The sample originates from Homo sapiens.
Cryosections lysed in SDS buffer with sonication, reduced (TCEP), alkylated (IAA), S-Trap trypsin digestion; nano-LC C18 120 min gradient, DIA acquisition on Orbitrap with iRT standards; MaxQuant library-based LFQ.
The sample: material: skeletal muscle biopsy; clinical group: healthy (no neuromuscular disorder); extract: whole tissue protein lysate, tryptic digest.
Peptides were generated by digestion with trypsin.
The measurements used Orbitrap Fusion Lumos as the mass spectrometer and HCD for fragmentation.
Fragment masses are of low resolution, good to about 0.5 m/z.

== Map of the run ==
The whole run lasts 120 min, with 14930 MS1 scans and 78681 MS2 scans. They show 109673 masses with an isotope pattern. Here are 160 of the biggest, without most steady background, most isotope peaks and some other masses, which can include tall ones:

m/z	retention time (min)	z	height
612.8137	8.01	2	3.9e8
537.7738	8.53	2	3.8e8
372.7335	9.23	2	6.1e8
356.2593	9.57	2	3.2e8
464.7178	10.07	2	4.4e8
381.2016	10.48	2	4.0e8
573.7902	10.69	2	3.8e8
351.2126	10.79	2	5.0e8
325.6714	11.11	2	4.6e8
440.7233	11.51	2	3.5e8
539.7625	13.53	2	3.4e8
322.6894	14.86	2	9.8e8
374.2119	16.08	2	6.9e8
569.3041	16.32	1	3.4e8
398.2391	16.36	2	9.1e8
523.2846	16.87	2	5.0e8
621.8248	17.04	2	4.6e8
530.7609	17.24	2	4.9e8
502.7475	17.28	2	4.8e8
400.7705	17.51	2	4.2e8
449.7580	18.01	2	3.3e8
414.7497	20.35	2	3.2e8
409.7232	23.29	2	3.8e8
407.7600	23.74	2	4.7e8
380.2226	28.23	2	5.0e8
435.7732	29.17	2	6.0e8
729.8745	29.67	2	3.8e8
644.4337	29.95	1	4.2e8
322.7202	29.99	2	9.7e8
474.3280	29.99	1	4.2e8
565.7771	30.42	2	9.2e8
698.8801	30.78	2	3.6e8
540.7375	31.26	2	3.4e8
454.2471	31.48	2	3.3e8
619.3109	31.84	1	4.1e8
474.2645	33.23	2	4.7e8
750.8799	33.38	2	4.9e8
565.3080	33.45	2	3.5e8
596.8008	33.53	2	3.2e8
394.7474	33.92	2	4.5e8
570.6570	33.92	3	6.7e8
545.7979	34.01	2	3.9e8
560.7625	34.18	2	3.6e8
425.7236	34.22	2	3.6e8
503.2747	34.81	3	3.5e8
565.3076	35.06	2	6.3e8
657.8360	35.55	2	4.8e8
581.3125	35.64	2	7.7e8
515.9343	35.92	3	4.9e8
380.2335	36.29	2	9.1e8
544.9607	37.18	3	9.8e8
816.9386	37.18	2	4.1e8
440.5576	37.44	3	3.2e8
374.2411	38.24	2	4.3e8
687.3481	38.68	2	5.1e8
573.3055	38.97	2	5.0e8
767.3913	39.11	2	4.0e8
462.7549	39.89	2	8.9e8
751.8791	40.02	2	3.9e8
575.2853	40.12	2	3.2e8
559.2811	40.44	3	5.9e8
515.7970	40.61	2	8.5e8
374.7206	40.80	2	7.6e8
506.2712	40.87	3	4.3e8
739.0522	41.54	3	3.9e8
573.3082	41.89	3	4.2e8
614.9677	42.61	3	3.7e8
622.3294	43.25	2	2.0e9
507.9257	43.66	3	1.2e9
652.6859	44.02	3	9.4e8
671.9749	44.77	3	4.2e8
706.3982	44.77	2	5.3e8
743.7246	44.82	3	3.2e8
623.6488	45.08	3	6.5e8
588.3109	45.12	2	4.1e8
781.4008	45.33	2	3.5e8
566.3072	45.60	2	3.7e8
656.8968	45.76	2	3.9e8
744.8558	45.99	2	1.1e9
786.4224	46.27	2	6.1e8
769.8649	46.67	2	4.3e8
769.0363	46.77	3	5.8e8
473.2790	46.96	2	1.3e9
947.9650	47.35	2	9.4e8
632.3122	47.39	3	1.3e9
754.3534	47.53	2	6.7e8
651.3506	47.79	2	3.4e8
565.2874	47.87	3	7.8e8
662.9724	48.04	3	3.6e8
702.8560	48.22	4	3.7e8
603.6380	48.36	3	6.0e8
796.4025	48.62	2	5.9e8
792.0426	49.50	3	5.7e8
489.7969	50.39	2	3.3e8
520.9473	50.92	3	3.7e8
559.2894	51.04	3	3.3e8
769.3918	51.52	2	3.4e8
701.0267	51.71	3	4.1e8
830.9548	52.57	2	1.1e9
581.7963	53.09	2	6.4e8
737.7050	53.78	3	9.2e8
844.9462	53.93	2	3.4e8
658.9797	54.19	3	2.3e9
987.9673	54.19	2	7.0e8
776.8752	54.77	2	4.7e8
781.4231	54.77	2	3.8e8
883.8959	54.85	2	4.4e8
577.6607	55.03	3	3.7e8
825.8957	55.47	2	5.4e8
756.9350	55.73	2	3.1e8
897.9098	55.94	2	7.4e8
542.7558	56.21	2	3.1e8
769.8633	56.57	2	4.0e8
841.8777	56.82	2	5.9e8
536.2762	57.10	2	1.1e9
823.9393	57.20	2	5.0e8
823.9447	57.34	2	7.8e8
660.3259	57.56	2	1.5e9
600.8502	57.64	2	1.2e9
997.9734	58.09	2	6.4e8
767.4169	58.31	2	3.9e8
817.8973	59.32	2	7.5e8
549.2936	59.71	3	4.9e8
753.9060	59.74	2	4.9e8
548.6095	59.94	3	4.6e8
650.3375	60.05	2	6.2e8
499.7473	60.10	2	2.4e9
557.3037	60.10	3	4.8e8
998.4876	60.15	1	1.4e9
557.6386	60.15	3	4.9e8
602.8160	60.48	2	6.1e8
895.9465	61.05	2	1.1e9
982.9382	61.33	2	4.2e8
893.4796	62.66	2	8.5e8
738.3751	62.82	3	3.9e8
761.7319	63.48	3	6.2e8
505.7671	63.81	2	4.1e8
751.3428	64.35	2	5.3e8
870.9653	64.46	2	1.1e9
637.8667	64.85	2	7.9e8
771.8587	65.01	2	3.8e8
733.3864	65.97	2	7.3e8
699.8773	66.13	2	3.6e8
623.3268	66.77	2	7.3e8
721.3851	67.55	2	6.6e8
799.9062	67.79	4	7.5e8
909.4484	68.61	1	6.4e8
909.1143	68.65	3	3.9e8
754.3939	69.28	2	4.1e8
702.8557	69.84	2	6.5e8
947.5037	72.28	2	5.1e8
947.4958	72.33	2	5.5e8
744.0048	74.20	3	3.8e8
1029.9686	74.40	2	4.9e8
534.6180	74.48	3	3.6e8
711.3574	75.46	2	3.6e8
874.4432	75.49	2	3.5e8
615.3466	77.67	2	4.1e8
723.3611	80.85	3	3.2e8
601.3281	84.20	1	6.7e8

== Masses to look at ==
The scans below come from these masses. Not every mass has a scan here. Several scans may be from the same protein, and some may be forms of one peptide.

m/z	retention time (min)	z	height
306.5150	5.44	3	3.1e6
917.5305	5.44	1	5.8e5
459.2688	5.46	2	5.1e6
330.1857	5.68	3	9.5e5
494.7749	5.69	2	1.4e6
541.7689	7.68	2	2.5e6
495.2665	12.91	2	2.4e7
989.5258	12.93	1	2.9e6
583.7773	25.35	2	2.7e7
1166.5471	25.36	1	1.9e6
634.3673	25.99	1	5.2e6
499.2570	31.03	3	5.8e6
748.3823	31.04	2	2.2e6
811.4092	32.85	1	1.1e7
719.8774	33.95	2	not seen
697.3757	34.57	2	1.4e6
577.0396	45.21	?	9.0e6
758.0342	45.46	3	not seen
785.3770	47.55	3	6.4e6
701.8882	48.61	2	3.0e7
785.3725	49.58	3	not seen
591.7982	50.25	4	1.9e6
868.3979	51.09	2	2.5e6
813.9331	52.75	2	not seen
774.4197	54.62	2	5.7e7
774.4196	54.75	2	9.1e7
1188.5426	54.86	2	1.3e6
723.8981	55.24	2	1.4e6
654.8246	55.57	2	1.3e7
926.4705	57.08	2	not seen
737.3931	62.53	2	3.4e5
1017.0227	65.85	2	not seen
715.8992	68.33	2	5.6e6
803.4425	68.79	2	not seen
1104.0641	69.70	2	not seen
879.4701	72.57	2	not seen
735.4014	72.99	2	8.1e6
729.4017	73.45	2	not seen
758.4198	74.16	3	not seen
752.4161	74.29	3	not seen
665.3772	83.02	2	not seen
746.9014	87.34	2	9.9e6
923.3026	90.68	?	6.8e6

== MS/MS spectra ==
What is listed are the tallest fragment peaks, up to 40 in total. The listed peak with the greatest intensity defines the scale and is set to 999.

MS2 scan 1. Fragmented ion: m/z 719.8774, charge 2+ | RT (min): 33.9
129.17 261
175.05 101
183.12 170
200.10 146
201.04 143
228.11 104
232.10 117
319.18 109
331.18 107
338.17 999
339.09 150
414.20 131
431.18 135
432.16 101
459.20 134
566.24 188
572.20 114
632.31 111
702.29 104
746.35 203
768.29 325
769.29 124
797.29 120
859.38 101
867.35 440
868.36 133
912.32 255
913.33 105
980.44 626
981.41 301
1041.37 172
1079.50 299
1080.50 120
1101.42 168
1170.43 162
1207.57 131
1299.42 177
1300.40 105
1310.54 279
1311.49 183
Matches:
#1 KCQVLVSDIDYR (prob. 0.90)
Marked peaks: 338.17 y2; 980.44 y8; 867.35 y7; 768.29 y6; 981.41 y8 13C; 1079.50 y9; 1310.54 y11; 566.24 y4; 1311.49 y11 13C; 1101.42 b10; 431.18 a4; 459.20 b4; 868.36 y7 13C; 1207.57 y10; 769.29 y6 13C; 1080.50 y9 13C; 232.10 b2; 572.20 b5; 175.05 y1

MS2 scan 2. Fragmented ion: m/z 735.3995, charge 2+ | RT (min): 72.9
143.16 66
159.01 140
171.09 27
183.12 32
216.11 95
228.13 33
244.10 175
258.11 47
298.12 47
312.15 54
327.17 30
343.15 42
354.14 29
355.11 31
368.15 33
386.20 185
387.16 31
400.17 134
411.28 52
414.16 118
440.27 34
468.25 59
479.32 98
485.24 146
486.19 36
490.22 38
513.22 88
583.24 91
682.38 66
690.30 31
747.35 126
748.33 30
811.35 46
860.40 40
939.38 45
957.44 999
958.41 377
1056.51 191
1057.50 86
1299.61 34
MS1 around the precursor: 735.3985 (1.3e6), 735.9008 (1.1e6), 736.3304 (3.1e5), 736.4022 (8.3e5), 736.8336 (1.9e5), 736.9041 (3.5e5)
Matches:
#1 GIGWVPIGSVEVEK (prob. 0.90)
Marked peaks: 957.44 y9; 958.41 y9 13C; 1056.51 y10; 386.20 a4; 485.24 a5; 159.01 imm. W; 747.35 y7; 414.16 b4; 479.32 y9++; 513.22 b5; 1057.50 y10 13C; 143.16 a2; 258.11 y2-H2O; 939.38 y9-H2O; 860.40 y8; 1299.61 y12; 228.13 b3; 690.30 y6; 748.33 y7 13C; 171.09 b2

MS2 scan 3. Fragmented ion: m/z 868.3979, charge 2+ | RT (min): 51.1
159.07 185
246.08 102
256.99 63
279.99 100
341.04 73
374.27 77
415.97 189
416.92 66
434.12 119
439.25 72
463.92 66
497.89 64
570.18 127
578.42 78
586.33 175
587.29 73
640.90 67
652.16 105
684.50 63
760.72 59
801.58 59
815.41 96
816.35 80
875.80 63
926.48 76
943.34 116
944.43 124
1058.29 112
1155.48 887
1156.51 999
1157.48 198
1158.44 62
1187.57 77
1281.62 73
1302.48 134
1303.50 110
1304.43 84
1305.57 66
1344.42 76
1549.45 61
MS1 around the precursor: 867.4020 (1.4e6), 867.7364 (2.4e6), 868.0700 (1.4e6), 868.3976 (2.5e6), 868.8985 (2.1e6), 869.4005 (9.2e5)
Matches:
#1 WSC(+57.02)FPDQNDVIQAR (prob. 0.99)
Marked peaks: 1155.48 y10; 415.97 b3-H2O; 586.33 y5; 1302.48 y11; 434.12 b3; 943.34 y8; 1058.29 y9; 1303.50 y11 13C; 652.16 y11++; 246.08 y2 or a2; 815.41 y7; 578.42 y10++; 374.27 y3; 926.48 y8-NH3; 1344.42 b11-H2O; 587.29 y5 13C; 416.92 b3-H2O 13C; 256.99 b2-NH3

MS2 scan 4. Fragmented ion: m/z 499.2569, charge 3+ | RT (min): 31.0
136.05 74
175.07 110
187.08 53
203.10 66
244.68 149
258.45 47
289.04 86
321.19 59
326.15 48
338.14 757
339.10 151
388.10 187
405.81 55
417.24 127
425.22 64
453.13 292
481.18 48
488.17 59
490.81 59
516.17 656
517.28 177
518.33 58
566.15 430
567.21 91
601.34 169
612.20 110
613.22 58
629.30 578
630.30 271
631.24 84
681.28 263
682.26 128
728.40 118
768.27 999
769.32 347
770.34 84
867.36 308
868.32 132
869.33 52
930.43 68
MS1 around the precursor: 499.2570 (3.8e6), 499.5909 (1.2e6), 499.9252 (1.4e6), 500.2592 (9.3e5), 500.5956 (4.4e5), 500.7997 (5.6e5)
Against scan 1, the neutral mass is about 57.01 Da heavier. The peaks in common include that scan's y1, y2, y4, y6 and y7. Shifted by that mass: that scan's b2 to 289.04, b4 to 516.17, b5 to 629.30.
Matches:
#1 KC(+57.02)QVLVSDIDYR (prob. 0.99)
Marked peaks: 768.27 y6; 338.14 y2; 516.17 b4; 629.30 b5; 566.15 y4; 769.32 y6 13C; 867.36 y7; 453.13 y3; 630.30 b5 13C; 681.28 y5; 517.28 b4 13C; 601.34 a5; 868.32 y7 13C; 682.26 y5 13C; 417.24 b3; 728.40 b6; 612.20 b5-NH3; 175.07 y1; 567.21 y4 13C; 289.04 b2; 136.05 imm. Y; 930.43 b8; 425.22 y7-H2O++; 488.17 a4; 321.19 y2-NH3; 490.81 y8++; 613.22 b5-NH3 13C

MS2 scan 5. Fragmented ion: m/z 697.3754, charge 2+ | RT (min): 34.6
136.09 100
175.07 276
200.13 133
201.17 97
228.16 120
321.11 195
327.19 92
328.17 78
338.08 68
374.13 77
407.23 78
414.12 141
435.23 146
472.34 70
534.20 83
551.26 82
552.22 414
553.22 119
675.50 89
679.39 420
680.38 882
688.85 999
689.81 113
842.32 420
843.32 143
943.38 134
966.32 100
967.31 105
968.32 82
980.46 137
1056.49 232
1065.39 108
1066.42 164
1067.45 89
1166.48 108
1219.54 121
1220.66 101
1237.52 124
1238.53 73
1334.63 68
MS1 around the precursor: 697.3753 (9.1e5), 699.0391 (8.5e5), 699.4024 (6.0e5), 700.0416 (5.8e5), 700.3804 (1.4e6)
Matches:
#1 RAGELLSDTIYR (prob. 0.99)
Marked peaks: 842.32 b8; 552.22 y4; 175.07 y1; 1056.49 b10; 321.11 y2-NH3; 843.32 b8 13C; 414.12 b4; 980.46 y8; 943.38 b9; 200.13 a2; 1237.52 y11; 1219.54 b11; 228.16 b2; 553.22 y4 13C; 1166.48 y10; 1220.66 b11 13C; 136.09 imm. Y; 534.20 y4-H2O; 1238.53 y11 13C; 472.34 b9++; 338.08 y2

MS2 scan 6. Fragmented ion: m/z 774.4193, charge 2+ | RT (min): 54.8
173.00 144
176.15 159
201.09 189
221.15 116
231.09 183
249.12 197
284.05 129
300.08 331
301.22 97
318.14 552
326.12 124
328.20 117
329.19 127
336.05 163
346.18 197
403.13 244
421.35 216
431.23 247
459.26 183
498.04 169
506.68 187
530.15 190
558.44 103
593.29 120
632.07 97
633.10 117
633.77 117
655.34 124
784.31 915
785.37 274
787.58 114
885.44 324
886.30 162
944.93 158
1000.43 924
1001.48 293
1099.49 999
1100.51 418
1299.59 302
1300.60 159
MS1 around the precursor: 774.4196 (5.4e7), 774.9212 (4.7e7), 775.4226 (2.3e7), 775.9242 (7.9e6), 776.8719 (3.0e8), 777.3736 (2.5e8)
Matches:
#1 FTSIVDTPEVIQAK (prob. 0.99)
Marked peaks: 1099.49 y10; 1000.43 y9; 784.31 y7; 318.14 b3-H2O; 1100.51 y10 13C; 885.44 y8; 1299.59 y12; 1001.48 y9 13C; 785.37 y7 13C; 431.23 b4-H2O; 249.12 b2; 346.18 y3; 530.15 b5-H2O; 201.09 y2-NH3; 459.26 y4; 231.09 b2-H2O; 336.05 b3; 886.30 y8 13C; 1300.60 y12 13C; 329.19 y3-NH3; 328.20 y3-H2O; 558.44 y5

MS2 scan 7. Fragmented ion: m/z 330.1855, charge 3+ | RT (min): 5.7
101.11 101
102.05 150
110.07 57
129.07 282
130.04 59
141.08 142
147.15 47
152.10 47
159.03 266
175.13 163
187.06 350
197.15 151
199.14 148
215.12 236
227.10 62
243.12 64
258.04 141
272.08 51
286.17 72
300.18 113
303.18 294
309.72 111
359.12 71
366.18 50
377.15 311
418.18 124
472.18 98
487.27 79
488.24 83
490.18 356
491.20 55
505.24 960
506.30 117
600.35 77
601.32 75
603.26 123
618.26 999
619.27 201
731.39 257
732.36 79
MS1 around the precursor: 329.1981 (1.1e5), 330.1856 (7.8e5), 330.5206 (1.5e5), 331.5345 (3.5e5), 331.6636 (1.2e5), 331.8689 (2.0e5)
Matches:
#1 AGEILSDRK (prob. 0.99)
Marked peaks: 618.26 y5; 505.24 y4; 303.18 y2; 129.07 b2 or y1-H2O; 731.39 y6; 619.27 y5 13C; 258.04 b3; 418.18 y3; 506.30 y4 13C; 309.72 y5++; 101.11 a2; 488.24 y4-NH3; 487.27 y4-H2O; 732.36 y6 13C; 600.35 y5-H2O; 243.12 b5++; 366.18 y6++; 147.15 y1; 152.10 y2++

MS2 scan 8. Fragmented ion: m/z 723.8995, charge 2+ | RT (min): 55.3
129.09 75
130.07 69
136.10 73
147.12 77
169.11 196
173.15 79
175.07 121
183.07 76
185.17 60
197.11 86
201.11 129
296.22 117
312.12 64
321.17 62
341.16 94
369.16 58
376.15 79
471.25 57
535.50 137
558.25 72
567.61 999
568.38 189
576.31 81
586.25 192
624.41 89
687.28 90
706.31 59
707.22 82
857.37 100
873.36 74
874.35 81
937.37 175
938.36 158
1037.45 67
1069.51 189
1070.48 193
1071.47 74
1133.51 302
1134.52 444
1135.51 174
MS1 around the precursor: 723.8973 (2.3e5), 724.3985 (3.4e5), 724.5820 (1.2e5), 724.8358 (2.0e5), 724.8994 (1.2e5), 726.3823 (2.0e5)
Matches:
#1 ISIPVDM(+15.99)VSISAAK (prob. 0.90)
Marked peaks: 567.61 y11++; 1133.51 y11; 937.37 y9; 201.11 b2; 296.22 b3-H2O; 576.31 y6; 376.15 y4; 173.15 a2; 147.12 y1; 183.07 b2-H2O; 129.09 y1-H2O; 471.25 y5-H2O

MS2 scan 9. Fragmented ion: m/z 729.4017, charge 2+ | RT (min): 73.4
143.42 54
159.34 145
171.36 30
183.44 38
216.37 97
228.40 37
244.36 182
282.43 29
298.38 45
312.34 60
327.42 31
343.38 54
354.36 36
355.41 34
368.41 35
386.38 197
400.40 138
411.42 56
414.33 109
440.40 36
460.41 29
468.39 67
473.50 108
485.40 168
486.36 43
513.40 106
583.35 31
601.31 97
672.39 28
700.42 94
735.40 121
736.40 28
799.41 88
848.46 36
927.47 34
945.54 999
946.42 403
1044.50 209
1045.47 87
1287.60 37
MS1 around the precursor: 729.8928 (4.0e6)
Matches:
#1 GIGWVPIGSMDVVK (prob. 0.90)
Marked peaks: 945.54 y9; 946.42 y9 13C; 1044.50 y10; 386.38 a4; 485.40 a5; 159.34 imm. W; 735.40 y7; 414.33 b4; 473.50 y9++; 513.40 b5; 1045.47 y10 13C; 1287.60 y12; 848.46 y8; 368.41 y7++; 927.47 y9-H2O; 327.42 y3-H2O; 171.36 b2; 460.41 y4; 736.40 y7 13C

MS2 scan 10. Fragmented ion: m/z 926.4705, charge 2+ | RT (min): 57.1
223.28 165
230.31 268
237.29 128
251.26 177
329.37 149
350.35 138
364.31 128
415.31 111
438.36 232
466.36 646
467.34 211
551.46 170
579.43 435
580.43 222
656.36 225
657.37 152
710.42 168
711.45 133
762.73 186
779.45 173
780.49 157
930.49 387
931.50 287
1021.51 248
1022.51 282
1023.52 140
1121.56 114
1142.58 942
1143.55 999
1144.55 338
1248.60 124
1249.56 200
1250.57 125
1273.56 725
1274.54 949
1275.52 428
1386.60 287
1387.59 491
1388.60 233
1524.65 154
Matches:
#1 TQVHIMPDTPEIMLAR (prob. 0.90)
Marked peaks: 1142.58 y10; 1273.56 y11; 466.36 b4; 579.43 b5; 930.49 y8; 931.50 y8 13C; 1386.60 y12; 230.31 b2; 438.36 a4; 580.43 b5 13C; 467.34 b4 13C; 1249.56 b11; 762.73 y13++; 779.45 a7; 551.46 a5; 710.42 b6; 329.37 b3; 1250.57 b11 13C

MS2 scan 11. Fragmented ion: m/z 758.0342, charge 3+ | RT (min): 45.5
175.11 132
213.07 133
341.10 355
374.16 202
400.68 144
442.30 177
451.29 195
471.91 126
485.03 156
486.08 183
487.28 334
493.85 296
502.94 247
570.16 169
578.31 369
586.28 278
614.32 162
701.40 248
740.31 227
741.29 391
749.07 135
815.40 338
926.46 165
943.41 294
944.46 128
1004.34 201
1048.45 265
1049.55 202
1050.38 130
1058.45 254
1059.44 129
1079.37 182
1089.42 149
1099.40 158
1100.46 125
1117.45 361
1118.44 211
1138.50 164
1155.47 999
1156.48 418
Matches:
#1 HPLHEWTCLPDQNDVIQAR (prob. 0.99)
Marked peaks: 1155.47 y10; 1156.48 y10 13C; 578.31 y10++; 1117.45 b9; 815.40 y7; 487.28 y4; 943.41 y8; 586.28 y5; 1058.45 y9; 701.40 y6; 502.94 b8++; 1118.44 b9 13C; 374.16 y3; 1004.34 b8; 451.29 b7++; 926.46 y8-NH3; 1138.50 y10-NH3; 614.32 b5; 1099.40 b9-H2O; 400.68 b6++; 175.11 y1; 1059.44 y9 13C; 944.46 y8 13C; 1100.46 b9-H2O 13C

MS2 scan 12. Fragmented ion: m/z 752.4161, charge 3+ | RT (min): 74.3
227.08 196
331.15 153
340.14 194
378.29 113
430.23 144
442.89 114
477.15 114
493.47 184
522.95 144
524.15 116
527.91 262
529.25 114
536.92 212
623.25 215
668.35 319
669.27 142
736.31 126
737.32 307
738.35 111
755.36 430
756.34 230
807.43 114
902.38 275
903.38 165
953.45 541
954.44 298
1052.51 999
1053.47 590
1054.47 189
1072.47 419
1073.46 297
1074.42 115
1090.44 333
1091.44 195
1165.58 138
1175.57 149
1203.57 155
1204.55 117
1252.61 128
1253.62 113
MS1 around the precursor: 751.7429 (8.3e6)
Matches:
#1 TRPEALSFTSIVD(-18.01)TPEVVLAK (prob. 0.55)
#2 TRPEALSFTSIVDT(-18.01)PEVVLAK (prob. 0.30)
#3 TRPEALSFTSIVDTPE(-18.01)VVLAK (prob. 0.05)
Marked peaks (best match): 1052.51 y10; 1053.47 y10 13C; 953.45 y9; 755.36 y7 or b7; 1072.47 b10-H2O; 1090.44 b10; 668.35 b6; 737.32 b7-H2O; 954.44 y9 13C; 1073.46 b10-H2O 13C; 902.38 b8; 536.92 b10-H2O++; 1091.44 b10 13C; 903.38 b8 13C; 1203.57 b11; 331.15 y3; 430.23 y4; 669.27 b6 13C; 1165.58 y11; 1252.61 y12; 1204.55 b11 13C; 477.15 y9++; 529.25 y5; 1253.62 y12 13C; 378.29 b7++ or y7++

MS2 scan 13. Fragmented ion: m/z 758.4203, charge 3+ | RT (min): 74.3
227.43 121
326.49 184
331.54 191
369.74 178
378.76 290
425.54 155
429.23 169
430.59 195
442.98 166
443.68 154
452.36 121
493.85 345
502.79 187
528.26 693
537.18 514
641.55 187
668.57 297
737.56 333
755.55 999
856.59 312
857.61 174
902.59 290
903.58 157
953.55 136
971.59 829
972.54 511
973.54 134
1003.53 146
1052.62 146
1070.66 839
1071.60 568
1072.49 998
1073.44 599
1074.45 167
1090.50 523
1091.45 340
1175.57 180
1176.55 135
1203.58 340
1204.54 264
Matches:
#1 TRPEALSFTSIVDTPEVVLAK (prob. 0.99)
Marked peaks: 755.55 y7; 1070.66 y10; 971.59 y9; 1071.60 y10 13C; 1090.50 b10; 972.54 y9 13C; 1091.45 b10 13C; 1203.58 b11; 737.56 b7-H2O or y7-H2O; 856.59 y8; 668.57 b6; 902.59 b8; 1204.54 b11 13C; 430.59 y4; 331.54 y3; 641.55 y6-NH3; 857.61 y8 13C; 903.58 b8 13C; 1003.53 b9; 953.55 y9-H2O

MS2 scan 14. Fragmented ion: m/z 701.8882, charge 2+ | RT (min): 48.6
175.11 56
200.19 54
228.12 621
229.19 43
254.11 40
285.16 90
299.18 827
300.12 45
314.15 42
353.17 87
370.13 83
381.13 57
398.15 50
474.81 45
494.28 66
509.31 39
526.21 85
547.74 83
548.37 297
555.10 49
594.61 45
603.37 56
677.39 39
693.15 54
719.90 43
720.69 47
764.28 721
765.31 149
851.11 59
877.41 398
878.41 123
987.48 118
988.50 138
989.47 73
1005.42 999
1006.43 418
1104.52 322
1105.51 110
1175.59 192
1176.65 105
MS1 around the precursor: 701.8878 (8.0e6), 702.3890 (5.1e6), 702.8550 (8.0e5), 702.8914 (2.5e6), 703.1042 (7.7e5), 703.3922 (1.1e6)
Matches:
#1 INAVQISEPLYR (prob. 0.99)
Marked peaks: 1005.42 y8; 299.18 b3; 764.28 y6; 228.12 b2; 1006.43 y8 13C; 877.41 y7; 1104.52 y9; 548.37 y4; 1175.59 y10; 765.31 y6 13C; 988.50 y8-NH3; 878.41 y7 13C; 987.48 y8-H2O; 1105.51 y9 13C; 1176.65 y10 13C; 526.21 b5; 370.13 a4; 989.47 y8-NH3 13C; 494.28 y8-H2O++; 381.13 b4-NH3; 175.11 y1; 200.19 a2; 398.15 b4; 509.31 b5-NH3; 677.39 y5

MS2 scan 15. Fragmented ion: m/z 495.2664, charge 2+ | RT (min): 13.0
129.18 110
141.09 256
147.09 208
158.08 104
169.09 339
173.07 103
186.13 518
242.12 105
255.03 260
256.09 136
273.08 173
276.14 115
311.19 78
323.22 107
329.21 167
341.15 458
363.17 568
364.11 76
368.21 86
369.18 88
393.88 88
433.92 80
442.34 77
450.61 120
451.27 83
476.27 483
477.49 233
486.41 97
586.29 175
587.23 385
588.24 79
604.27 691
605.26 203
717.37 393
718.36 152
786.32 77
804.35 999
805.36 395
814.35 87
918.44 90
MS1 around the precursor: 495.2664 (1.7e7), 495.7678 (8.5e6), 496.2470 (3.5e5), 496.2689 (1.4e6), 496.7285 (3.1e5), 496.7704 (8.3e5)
Matches:
#1 ANSLQISEK (prob. 0.99)
Marked peaks: 804.35 y7; 604.27 y5; 363.17 y3; 186.13 b2; 476.27 y4; 805.36 y7 13C; 717.37 y6; 169.09 b2-NH3; 255.03 b3-H2O; 147.09 y1; 605.26 y5 13C; 586.29 y5-H2O; 273.08 b3; 718.36 y6 13C; 276.14 y2; 158.08 a2; 486.41 p-H2O++; 918.44 y8; 369.18 b4-NH3; 393.88 y7-H2O++; 368.21 b4-H2O; 786.32 y7-H2O; 364.11 y3 13C

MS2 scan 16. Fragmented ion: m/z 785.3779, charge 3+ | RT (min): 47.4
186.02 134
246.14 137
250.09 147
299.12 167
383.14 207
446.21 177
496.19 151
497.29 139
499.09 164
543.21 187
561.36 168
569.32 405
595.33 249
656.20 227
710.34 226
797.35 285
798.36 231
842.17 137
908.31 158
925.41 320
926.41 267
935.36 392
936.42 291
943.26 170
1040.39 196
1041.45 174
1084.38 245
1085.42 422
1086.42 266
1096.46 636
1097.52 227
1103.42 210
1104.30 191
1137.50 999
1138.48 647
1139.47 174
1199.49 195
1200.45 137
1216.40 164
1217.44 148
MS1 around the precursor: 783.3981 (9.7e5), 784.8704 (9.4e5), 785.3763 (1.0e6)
Matches:
#1 NYLHQWTC(+57.02)LPDQSDVIHAR as its M+1 isotope (prob. 0.90)
Marked peaks: 1137.50 y10; 1138.48 y10 13C; 1085.42 b8-H2O; 569.32 y10++; 925.41 y8; 797.35 y7; 595.33 y5; 656.20 b5; 710.34 y6; 1103.42 b8; 383.14 y3; 1040.39 y9; 1199.49 b9-NH3; 943.26 b7; 1216.40 b9; 908.31 y8-NH3; 496.19 y4; 1217.44 b9 13C; 250.09 a2; 1200.45 b9-NH3 13C; 246.14 y2

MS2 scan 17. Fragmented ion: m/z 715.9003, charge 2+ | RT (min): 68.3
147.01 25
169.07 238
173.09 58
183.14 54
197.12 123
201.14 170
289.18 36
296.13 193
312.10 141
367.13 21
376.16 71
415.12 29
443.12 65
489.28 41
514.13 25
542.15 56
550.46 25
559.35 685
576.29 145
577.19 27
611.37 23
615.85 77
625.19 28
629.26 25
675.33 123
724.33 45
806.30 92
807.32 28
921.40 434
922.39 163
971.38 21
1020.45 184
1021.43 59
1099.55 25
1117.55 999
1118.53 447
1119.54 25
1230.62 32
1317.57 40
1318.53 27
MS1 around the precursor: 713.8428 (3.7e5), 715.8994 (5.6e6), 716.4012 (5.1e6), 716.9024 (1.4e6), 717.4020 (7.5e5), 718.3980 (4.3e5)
Against scan 8, the neutral mass is about 16.00 Da lighter. Recurring here: that scan's b2, y1, y4 and y6. Shifted by that mass, divided by the ion's charge: scan 8's y9 to 921.40, y11 to 1117.55, y11++ to 559.35.
Matches:
#1 ISIPVDMVSISAAK (prob. 0.99)
Marked peaks: 1117.55 y11; 559.35 y11++; 1118.53 y11 13C; 921.40 y9; 296.13 b3-H2O; 1020.45 y10; 201.14 b2; 922.39 y9 13C; 576.29 y6; 675.33 y7; 806.30 y8; 615.85 y12++; 376.16 y4; 1021.43 y10 13C; 173.09 a2; 183.14 b2-H2O; 489.28 y5; 1317.57 y13; 289.18 y3; 1230.62 y12; 807.32 y8 13C; 625.19 b6; 1318.53 y13 13C; 577.19 y6 13C; 147.01 y1; 1099.55 y11-H2O

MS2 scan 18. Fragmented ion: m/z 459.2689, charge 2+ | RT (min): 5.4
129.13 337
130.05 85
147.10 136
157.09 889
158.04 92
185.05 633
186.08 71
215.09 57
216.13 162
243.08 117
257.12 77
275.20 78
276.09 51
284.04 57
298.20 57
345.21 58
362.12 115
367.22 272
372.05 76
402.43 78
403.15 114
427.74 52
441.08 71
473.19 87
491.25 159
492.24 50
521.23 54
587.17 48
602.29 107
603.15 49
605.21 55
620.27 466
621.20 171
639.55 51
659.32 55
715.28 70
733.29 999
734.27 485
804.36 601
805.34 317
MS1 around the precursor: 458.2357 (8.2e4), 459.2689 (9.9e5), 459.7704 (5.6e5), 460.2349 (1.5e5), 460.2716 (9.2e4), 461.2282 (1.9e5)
Matches:
#1 LALEESKK (prob. 0.99)
Marked peaks: 733.29 y6; 157.09 a2; 185.05 b2; 804.36 y7; 734.27 y6 13C; 620.27 y5; 129.13 y1-H2O; 805.34 y7 13C; 367.22 y6++; 621.20 y5 13C; 491.25 y4; 147.10 y1; 362.12 y3; 403.15 y7++; 602.29 y5-H2O; 473.19 y4-H2O; 275.20 y2; 257.12 y2-H2O; 715.28 y6-H2O; 345.21 y3-NH3; 298.20 b3; 492.24 y4 13C

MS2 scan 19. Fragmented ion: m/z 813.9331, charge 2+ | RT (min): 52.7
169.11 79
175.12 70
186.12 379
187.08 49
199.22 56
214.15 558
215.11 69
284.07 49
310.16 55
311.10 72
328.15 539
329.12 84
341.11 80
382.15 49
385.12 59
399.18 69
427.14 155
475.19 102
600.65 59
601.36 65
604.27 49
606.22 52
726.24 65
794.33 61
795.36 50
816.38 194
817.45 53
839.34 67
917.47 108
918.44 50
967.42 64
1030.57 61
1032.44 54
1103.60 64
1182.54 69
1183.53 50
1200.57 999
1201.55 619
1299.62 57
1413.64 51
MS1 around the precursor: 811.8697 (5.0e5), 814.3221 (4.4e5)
Matches:
#1 NVNVPADTPLMLQSK (prob. 0.99)
Marked peaks: 1200.57 y11; 1201.55 y11 13C; 214.15 b2; 328.15 b3; 186.12 a2; 816.38 y7; 427.14 b4; 917.47 y8; 475.19 y4; 311.10 b3-NH3; 399.18 a4; 1182.54 y11-H2O; 1103.60 y10; 794.33 b8-NH3; 1299.62 y12; 310.16 b3-H2O; 1032.44 y9; 817.45 y7 13C; 606.22 y5; 1413.64 y13; 918.44 y8 13C

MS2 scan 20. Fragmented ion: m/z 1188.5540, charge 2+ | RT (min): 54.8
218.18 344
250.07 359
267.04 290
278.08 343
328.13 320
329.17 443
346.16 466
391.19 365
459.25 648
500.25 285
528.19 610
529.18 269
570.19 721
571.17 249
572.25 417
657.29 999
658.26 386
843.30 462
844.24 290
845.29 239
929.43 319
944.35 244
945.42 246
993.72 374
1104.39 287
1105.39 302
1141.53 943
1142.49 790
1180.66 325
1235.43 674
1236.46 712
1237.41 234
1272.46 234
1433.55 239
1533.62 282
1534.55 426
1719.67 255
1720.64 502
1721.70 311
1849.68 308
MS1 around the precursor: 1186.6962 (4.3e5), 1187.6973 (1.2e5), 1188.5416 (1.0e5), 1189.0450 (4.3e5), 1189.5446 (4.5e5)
Matches:
#1 NYLHEWTC(+57.02)MPDQNDIIQAK (prob. 0.90)
Marked peaks: 657.29 b5; 1141.53 y10; 1142.49 y10 13C; 1235.43 b9; 459.25 y4; 528.19 b4; 346.16 y3; 843.30 b6; 329.17 y3-NH3; 572.25 y5; 658.26 b5 13C; 993.72 y16++; 391.19 b3; 250.07 a2; 218.18 y2; 278.08 b2; 328.13 y3-H2O; 929.43 y8; 844.24 b6 13C; 1104.39 b8; 500.25 a4; 1533.62 y13; 529.18 b4 13C; 1719.67 y14; 944.35 b7; 1272.46 y11

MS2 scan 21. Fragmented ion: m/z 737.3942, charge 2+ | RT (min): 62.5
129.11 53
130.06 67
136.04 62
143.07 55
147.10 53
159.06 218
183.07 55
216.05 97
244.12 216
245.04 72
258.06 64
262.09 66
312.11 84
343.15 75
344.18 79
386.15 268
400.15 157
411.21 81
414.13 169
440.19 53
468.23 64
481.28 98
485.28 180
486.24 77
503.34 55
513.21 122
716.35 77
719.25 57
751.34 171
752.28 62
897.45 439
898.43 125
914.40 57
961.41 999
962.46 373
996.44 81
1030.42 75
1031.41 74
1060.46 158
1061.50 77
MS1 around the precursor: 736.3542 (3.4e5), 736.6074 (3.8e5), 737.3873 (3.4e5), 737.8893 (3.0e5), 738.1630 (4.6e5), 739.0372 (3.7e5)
Against scan 9, the neutral mass is about 15.98 Da heavier. Recurring here: that scan's b4 and b5. Moved by the same mass, divided by the ion's charge: that scan's y7 to 751.34, y9 to 961.41, y9++ to 481.28, y10 to 1060.46.
Matches:
#1 GIGWVPIGSM(+15.99)DVVK (prob. 0.90)
Marked peaks: 961.41 y9; 962.46 y9 13C; 386.15 a4; 159.06 imm. W; 485.28 a5; 751.34 y7; 414.13 b4; 1060.46 y10; 513.21 b5; 481.28 y9++; 996.44 b10-H2O; 1061.50 y10 13C; 130.06 y1-NH3; 752.28 y7 13C; 143.07 a2; 129.11 y1-H2O; 147.10 y1

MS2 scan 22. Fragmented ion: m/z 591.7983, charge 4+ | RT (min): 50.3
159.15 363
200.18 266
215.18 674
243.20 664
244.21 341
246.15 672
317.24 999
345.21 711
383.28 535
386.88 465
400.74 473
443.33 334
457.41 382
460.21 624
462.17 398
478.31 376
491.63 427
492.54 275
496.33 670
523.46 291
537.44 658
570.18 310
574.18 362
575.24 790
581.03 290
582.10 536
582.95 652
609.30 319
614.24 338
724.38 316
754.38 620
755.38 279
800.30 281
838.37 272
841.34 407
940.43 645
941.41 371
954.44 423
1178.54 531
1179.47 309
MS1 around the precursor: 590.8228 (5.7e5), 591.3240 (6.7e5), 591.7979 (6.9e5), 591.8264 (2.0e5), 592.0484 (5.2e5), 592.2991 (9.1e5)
Matches:
#1 HPLHEWIC(+57.02)LPDQNDIIHAR (prob. 0.99)
Marked peaks: 246.15 y2; 496.33 y4; 243.20 b4++; 537.44 b8++; 940.43 y15++; 383.28 y3; 1178.54 y10; 400.74 b6++; 457.41 b7++; 478.31 y4-H2O; 159.15 imm. W; 614.24 b5; 609.30 y5; 724.38 y6; 1179.47 y10 13C; 581.03 y10-H2O++; 800.30 b6; 838.37 y7

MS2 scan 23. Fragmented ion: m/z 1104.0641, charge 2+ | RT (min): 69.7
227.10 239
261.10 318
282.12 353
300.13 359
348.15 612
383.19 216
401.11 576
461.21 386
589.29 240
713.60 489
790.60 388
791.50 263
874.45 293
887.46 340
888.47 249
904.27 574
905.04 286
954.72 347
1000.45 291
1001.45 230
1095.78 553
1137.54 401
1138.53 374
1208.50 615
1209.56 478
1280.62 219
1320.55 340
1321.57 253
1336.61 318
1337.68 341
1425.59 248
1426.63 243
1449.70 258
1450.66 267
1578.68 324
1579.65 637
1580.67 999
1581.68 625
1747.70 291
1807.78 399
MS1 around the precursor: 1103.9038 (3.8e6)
Matches:
#1 PSDTPEMLQAHINALQISNK (prob. 0.99)
Marked peaks: 1580.67 y14; 1581.68 y14 13C; 1208.50 y11; 348.15 y3; 401.11 b4; 904.27 y16++; 1209.56 y11 13C; 1137.54 y10; 461.21 y4; 300.13 b3; 282.12 b3-H2O; 954.72 y17++; 887.46 y8; 1320.55 b12; 261.10 y2; 1336.61 y12; 1000.45 y9; 1450.66 y13 13C; 1449.70 y13; 1321.57 b12 13C; 888.47 y8 13C; 589.29 y5; 1001.45 y9 13C; 383.19 b4-H2O

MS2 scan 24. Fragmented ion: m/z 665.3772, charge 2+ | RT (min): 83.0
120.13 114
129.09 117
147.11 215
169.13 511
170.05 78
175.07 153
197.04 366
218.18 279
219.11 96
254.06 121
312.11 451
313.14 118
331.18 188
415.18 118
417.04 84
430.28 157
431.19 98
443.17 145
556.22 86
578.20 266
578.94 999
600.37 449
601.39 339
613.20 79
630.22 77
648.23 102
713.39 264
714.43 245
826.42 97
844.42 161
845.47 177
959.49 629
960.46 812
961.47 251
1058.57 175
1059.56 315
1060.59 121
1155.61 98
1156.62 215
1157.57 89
Matches:
#1 SSPVDMLGIVLAK (prob. 0.99)
Marked peaks: 959.49 y9; 600.37 y6; 218.18 y2; 578.20 y11++; 713.39 y7; 147.11 y1; 331.18 y3; 1058.57 y10; 844.42 y8; 430.28 y4; 175.07 b2; 254.06 b3-H2O; 129.09 y1-H2O; 1155.61 y11

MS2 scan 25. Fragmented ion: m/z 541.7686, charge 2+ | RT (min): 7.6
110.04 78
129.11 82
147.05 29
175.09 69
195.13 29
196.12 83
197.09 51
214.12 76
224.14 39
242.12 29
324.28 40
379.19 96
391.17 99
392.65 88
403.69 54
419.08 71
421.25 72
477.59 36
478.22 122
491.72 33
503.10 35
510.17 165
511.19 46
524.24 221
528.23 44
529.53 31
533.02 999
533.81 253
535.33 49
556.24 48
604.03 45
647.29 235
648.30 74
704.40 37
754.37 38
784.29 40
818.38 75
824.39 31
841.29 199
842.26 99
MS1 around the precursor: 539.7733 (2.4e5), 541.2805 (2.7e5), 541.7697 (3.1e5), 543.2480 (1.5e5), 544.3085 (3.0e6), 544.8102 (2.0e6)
Matches:
#1 QLGHHMGFR (prob. 0.99)
Marked peaks: 533.02 p-H2O++; 647.29 y5; 841.29 y7; 510.17 y4; 478.22 y8++; 842.26 y7 13C; 379.19 y3; 392.65 y6++; 110.04 imm. H; 214.12 a2; 648.30 y5 13C; 421.25 y7++; 419.08 b4-NH3; 175.09 y1; 556.24 b5-NH3; 511.19 y4 13C; 324.28 y5++; 784.29 y6; 224.14 b2-H2O; 704.40 b6; 824.39 y7-NH3; 242.12 b2

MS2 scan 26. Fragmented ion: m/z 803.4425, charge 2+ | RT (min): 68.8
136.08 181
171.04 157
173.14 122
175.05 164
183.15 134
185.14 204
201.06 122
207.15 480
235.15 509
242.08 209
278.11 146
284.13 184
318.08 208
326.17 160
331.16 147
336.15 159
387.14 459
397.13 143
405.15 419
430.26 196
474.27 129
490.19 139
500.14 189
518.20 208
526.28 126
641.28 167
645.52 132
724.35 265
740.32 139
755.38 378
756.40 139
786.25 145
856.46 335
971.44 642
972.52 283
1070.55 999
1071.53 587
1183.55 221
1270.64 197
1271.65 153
Against scan 13, this peptide measures about 667.37 Da lighter. The peaks in common include scan 13's y3, y4, y7, y8, y9 and y10. Shifted by that mass: scan 13's b8 to 235.15 (b2 here), b9 to 336.15 (b3 here).
Matches:
#1 SFTSIVDTPEVVLAK (prob. 0.99)
Marked peaks: 1070.55 y10; 971.44 y9; 1071.53 y10 13C; 235.15 b2; 207.15 a2; 405.15 b4-H2O; 755.38 y7; 856.46 y8; 972.52 y9 13C; 1183.55 y11; 518.20 b5-H2O; 318.08 b3-H2O; 1270.64 y12; 430.26 y4; 641.28 y6-NH3; 336.15 b3; 1271.65 y12 13C; 331.16 y3; 756.40 y7 13C; 201.06 y2-NH3

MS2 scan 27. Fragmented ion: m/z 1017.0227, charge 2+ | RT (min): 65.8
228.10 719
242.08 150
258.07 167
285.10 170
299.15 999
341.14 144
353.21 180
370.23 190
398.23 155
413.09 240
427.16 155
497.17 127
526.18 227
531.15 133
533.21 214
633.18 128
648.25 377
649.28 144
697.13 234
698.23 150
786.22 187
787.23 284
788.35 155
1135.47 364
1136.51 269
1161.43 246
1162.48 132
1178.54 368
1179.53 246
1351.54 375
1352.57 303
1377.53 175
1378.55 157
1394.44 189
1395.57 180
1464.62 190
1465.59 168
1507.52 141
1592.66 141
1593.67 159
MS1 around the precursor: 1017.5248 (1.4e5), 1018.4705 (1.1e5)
Against scan 14, this peptide measures about 630.27 Da heavier. Shared peaks include scan 14's b2, b3, b4 and b5. Shifted by that mass: that scan's y4 to 1178.54 (y9 here).
Matches:
#1 INAVQISEPLYR(+0.98)DAWEK (prob. 0.90)
Marked peaks: 299.15 b3; 228.10 b2; 648.25 y5; 1178.54 y9; 1161.43 y9-NH3; 1179.53 y9 13C; 526.18 b5; 533.21 y4; 370.23 a4; 1377.53 y11-NH3; 258.07 y2-H2O; 1378.55 y11-NH3 13C; 398.23 b4; 649.28 y5 13C; 1162.48 y9-NH3 13C

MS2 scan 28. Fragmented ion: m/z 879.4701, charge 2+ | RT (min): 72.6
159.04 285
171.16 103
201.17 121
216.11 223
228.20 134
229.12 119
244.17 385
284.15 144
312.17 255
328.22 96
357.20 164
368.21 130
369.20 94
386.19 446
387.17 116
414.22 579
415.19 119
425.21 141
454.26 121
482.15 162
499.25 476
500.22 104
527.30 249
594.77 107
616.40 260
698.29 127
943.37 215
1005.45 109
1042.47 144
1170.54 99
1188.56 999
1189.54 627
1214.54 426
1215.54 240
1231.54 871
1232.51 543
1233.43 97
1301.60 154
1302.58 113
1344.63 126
Matches:
#1 GIGWLPEGSVEVMR(+0.98)VK (prob. 0.25)
Marked peaks: 1231.54 y11; 414.22 b4; 1232.51 y11 13C; 499.25 a5; 386.19 a4 or y3-NH3; 159.04 imm. W; 616.40 y11++ or y5-NH3; 527.30 b5; 228.20 b3 or y2-H2O; 1344.63 y12; 415.19 b4 13C; 1005.45 y9; 171.16 b2

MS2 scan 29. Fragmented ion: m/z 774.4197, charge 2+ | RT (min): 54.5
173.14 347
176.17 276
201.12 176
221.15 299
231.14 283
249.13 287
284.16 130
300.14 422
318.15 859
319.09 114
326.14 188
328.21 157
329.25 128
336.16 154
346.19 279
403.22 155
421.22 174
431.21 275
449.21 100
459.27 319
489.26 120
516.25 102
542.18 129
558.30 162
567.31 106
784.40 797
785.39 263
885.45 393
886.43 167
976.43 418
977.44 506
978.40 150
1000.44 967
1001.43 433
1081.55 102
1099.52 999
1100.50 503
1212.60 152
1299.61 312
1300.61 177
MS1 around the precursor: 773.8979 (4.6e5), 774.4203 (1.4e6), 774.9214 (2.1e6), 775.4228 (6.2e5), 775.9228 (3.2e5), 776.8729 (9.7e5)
Same precursor as scan 6 and at about the same time. The peaks in common include scan 6's y3, y4, y5, y7, y8, y9, y10 and y12.
Matches:
#1 FTSIVDTPEVIQAK (prob. 0.99)
Marked peaks: 1099.52 y10; 1000.44 y9; 318.15 b3-H2O; 784.40 y7; 1100.50 y10 13C; 1001.43 y9 13C; 885.45 y8; 459.27 y4; 1299.61 y12; 221.15 a2; 249.13 b2; 231.14 b2-H2O; 346.19 y3; 431.21 b4-H2O; 785.39 y7 13C; 1300.61 y12 13C; 201.12 y2-NH3; 421.22 a4; 886.43 y8 13C; 558.30 y5; 328.21 y3-H2O; 336.16 b3; 1212.60 y11; 1081.55 y10-H2O; 449.21 b4

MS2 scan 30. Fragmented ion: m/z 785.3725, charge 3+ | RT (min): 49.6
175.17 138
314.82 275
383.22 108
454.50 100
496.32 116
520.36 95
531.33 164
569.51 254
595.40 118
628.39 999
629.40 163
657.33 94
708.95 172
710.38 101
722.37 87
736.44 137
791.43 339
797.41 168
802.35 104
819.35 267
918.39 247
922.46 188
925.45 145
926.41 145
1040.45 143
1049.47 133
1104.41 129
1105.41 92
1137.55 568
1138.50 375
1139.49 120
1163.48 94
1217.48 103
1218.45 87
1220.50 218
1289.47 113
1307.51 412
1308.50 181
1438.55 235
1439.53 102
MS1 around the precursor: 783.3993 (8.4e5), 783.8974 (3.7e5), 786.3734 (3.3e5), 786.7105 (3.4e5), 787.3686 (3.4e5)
Matches:
#1 NYLHEWTC(+57.02)LPDQSDVIHAR (prob. 0.99)
Marked peaks: 1137.55 y10; 1138.50 y10 13C; 569.51 y10++; 797.41 y7; 925.45 y8; 926.41 b7-H2O; 1040.45 y9; 175.17 y1; 1104.41 b8; 595.40 y5; 496.32 y4; 383.22 y3; 1217.48 b9; 710.38 y6; 657.33 b5; 1105.41 b8 13C; 1218.45 b9 13C

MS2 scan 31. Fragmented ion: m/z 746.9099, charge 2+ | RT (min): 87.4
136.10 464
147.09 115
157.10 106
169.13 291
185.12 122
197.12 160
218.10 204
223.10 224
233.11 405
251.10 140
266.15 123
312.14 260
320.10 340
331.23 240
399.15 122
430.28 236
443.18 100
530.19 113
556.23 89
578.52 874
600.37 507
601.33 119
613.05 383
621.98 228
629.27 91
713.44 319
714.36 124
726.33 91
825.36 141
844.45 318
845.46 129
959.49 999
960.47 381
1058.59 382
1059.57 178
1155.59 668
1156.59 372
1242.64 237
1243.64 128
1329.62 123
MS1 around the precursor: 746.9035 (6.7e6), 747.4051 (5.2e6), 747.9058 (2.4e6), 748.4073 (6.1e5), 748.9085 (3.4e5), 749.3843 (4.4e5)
Relative to scan 24, this peptide measures about 163.07 Da heavier. Recurring here: scan 24's y4, y6, y7, y8, y9, y10, y11 and y11++.
Matches:
#1 YSSPVDMLGIVLAK (prob. 0.99)
Marked peaks: 959.49 y9; 578.52 y11++; 1155.59 y11; 600.37 y6; 233.11 b2-H2O; 1058.59 y10; 960.47 y9 13C; 1156.59 y11 13C; 320.10 b3-H2O; 713.44 y7; 844.45 y8; 331.23 y3; 1242.64 y12; 430.28 y4; 621.98 y12++; 223.10 a2; 218.10 y2; 1059.57 y10 13C; 251.10 b2; 845.46 y8 13C; 1243.64 y12 13C; 714.36 y7 13C; 1329.62 y13; 601.33 y6 13C; 147.09 y1

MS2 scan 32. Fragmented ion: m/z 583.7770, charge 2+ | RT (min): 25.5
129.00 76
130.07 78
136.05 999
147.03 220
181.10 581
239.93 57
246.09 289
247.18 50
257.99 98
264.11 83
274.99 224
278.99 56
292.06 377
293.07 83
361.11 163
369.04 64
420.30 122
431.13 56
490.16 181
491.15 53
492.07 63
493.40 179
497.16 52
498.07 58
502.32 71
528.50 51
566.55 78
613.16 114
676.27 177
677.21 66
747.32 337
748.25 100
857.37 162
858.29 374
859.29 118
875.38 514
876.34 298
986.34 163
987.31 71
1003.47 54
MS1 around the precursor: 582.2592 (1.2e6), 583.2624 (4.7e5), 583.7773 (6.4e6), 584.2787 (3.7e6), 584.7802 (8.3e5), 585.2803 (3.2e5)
Matches:
#1 YQQAWEDVK (prob. 0.99)
Marked peaks: 875.38 y7; 292.06 b2; 747.32 y6; 876.34 y7 13C; 246.09 y2; 274.99 b2-NH3; 147.03 y1; 490.16 y4; 493.40 y8-H2O++; 676.27 y5; 361.11 y3; 986.34 y8-NH3; 857.37 y7-H2O; 420.30 b3; 748.25 y6 13C; 264.11 a2; 130.07 y1-NH3; 129.00 y1-H2O; 502.32 y8++; 987.31 y8-NH3 13C; 677.21 b5; 1003.47 y8; 491.15 b4

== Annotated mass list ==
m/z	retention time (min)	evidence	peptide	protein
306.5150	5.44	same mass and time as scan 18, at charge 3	LALEESKK	NEB
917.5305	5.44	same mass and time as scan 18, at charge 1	LALEESKK	NEB
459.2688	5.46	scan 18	LALEESKK	NEB
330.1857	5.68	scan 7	AGEILSDRK	NEB
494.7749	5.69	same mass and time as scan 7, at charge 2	AGEILSDRK	NEB
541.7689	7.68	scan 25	QLGHHMGFR	NEB
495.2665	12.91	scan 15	ANSLQISEK	NEB
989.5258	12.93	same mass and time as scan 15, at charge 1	ANSLQISEK	NEB
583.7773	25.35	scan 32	YQQAWEDVK	NEB
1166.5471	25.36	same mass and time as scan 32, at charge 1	YQQAWEDVK	NEB
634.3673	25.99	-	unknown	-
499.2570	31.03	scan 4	KC(+57.02)QVLVSDIDYR	NEB
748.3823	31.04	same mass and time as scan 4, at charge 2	KC(+57.02)QVLVSDIDYR	NEB
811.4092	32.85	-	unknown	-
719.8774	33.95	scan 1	KCQVLVSDIDYR	NEB
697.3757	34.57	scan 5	RAGELLSDTIYR	NEB
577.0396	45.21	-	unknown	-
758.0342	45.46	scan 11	HPLHEWTCLPDQNDVIQAR	NEB
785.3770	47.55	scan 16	NYLHQWTC(+57.02)LPDQSDVIHAR as its M+1 isotope	NEB
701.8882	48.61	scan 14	INAVQISEPLYR	NEB
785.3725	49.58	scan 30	NYLHEWTC(+57.02)LPDQSDVIHAR	NEB
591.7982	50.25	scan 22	HPLHEWIC(+57.02)LPDQNDIIHAR	NEB
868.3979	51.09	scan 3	WSC(+57.02)FPDQNDVIQAR	NEB
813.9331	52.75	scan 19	NVNVPADTPLMLQSK	NEB
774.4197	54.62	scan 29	FTSIVDTPEVIQAK	NEB
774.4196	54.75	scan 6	FTSIVDTPEVIQAK	NEB
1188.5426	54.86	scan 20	NYLHEWTC(+57.02)MPDQNDIIQAK	NEB
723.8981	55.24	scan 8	ISIPVDM(+15.99)VSISAAK	NEB
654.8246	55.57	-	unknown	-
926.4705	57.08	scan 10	TQVHIMPDTPEIMLAR	NEB
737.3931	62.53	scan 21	GIGWVPIGSM(+15.99)DVVK	NEB
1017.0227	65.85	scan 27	INAVQISEPLYR(+0.98)DAWEK	NEB
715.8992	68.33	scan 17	ISIPVDMVSISAAK	NEB
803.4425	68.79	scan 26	SFTSIVDTPEVVLAK	NEB
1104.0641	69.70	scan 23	PSDTPEMLQAHINALQISNK	NEB
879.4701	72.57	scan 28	GIGWLPEGSVEVMR(+0.98)VK (only a guess)	NEB, if the peptide is right
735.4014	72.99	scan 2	GIGWVPIGSVEVEK	NEB
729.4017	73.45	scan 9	GIGWVPIGSMDVVK	NEB
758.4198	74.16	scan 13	TRPEALSFTSIVDTPEVVLAK	NEB
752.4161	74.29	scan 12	TRPEALSFTSIVD(-18.01)TPEVVLAK (site uncertain)	NEB
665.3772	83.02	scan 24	SSPVDMLGIVLAK	NEB
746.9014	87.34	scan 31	YSSPVDMLGIVLAK	NEB
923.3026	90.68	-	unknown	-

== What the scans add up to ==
- Scans 1, 2, 3, 4, 5, 6, 7, 8, 9, 10, 11, 12, 13, 14, 15, 16, 17, 18, 19, 20, 21, 22, 23, 24, 25, 26, 27, 29, 30, 31 and 32: 26 peptides of Nebulin (NEB, P20929). These scans cover residues 2626-2644, 3112-3130, 3150-3163, 3461-3476, 3572-3585, 3598-3616, 3652-3663, 3732-3739, 3841-3859, 3879-3892, 3896-3904, 4084-4102, 4150-4179, 4195-4214, 4259-4267, 4315-4326, 4400-4430, 4434-4448, 4459-4467, 4544-4557 and 4575-4588 of its 8525 residues. Scan 28 may belong here too.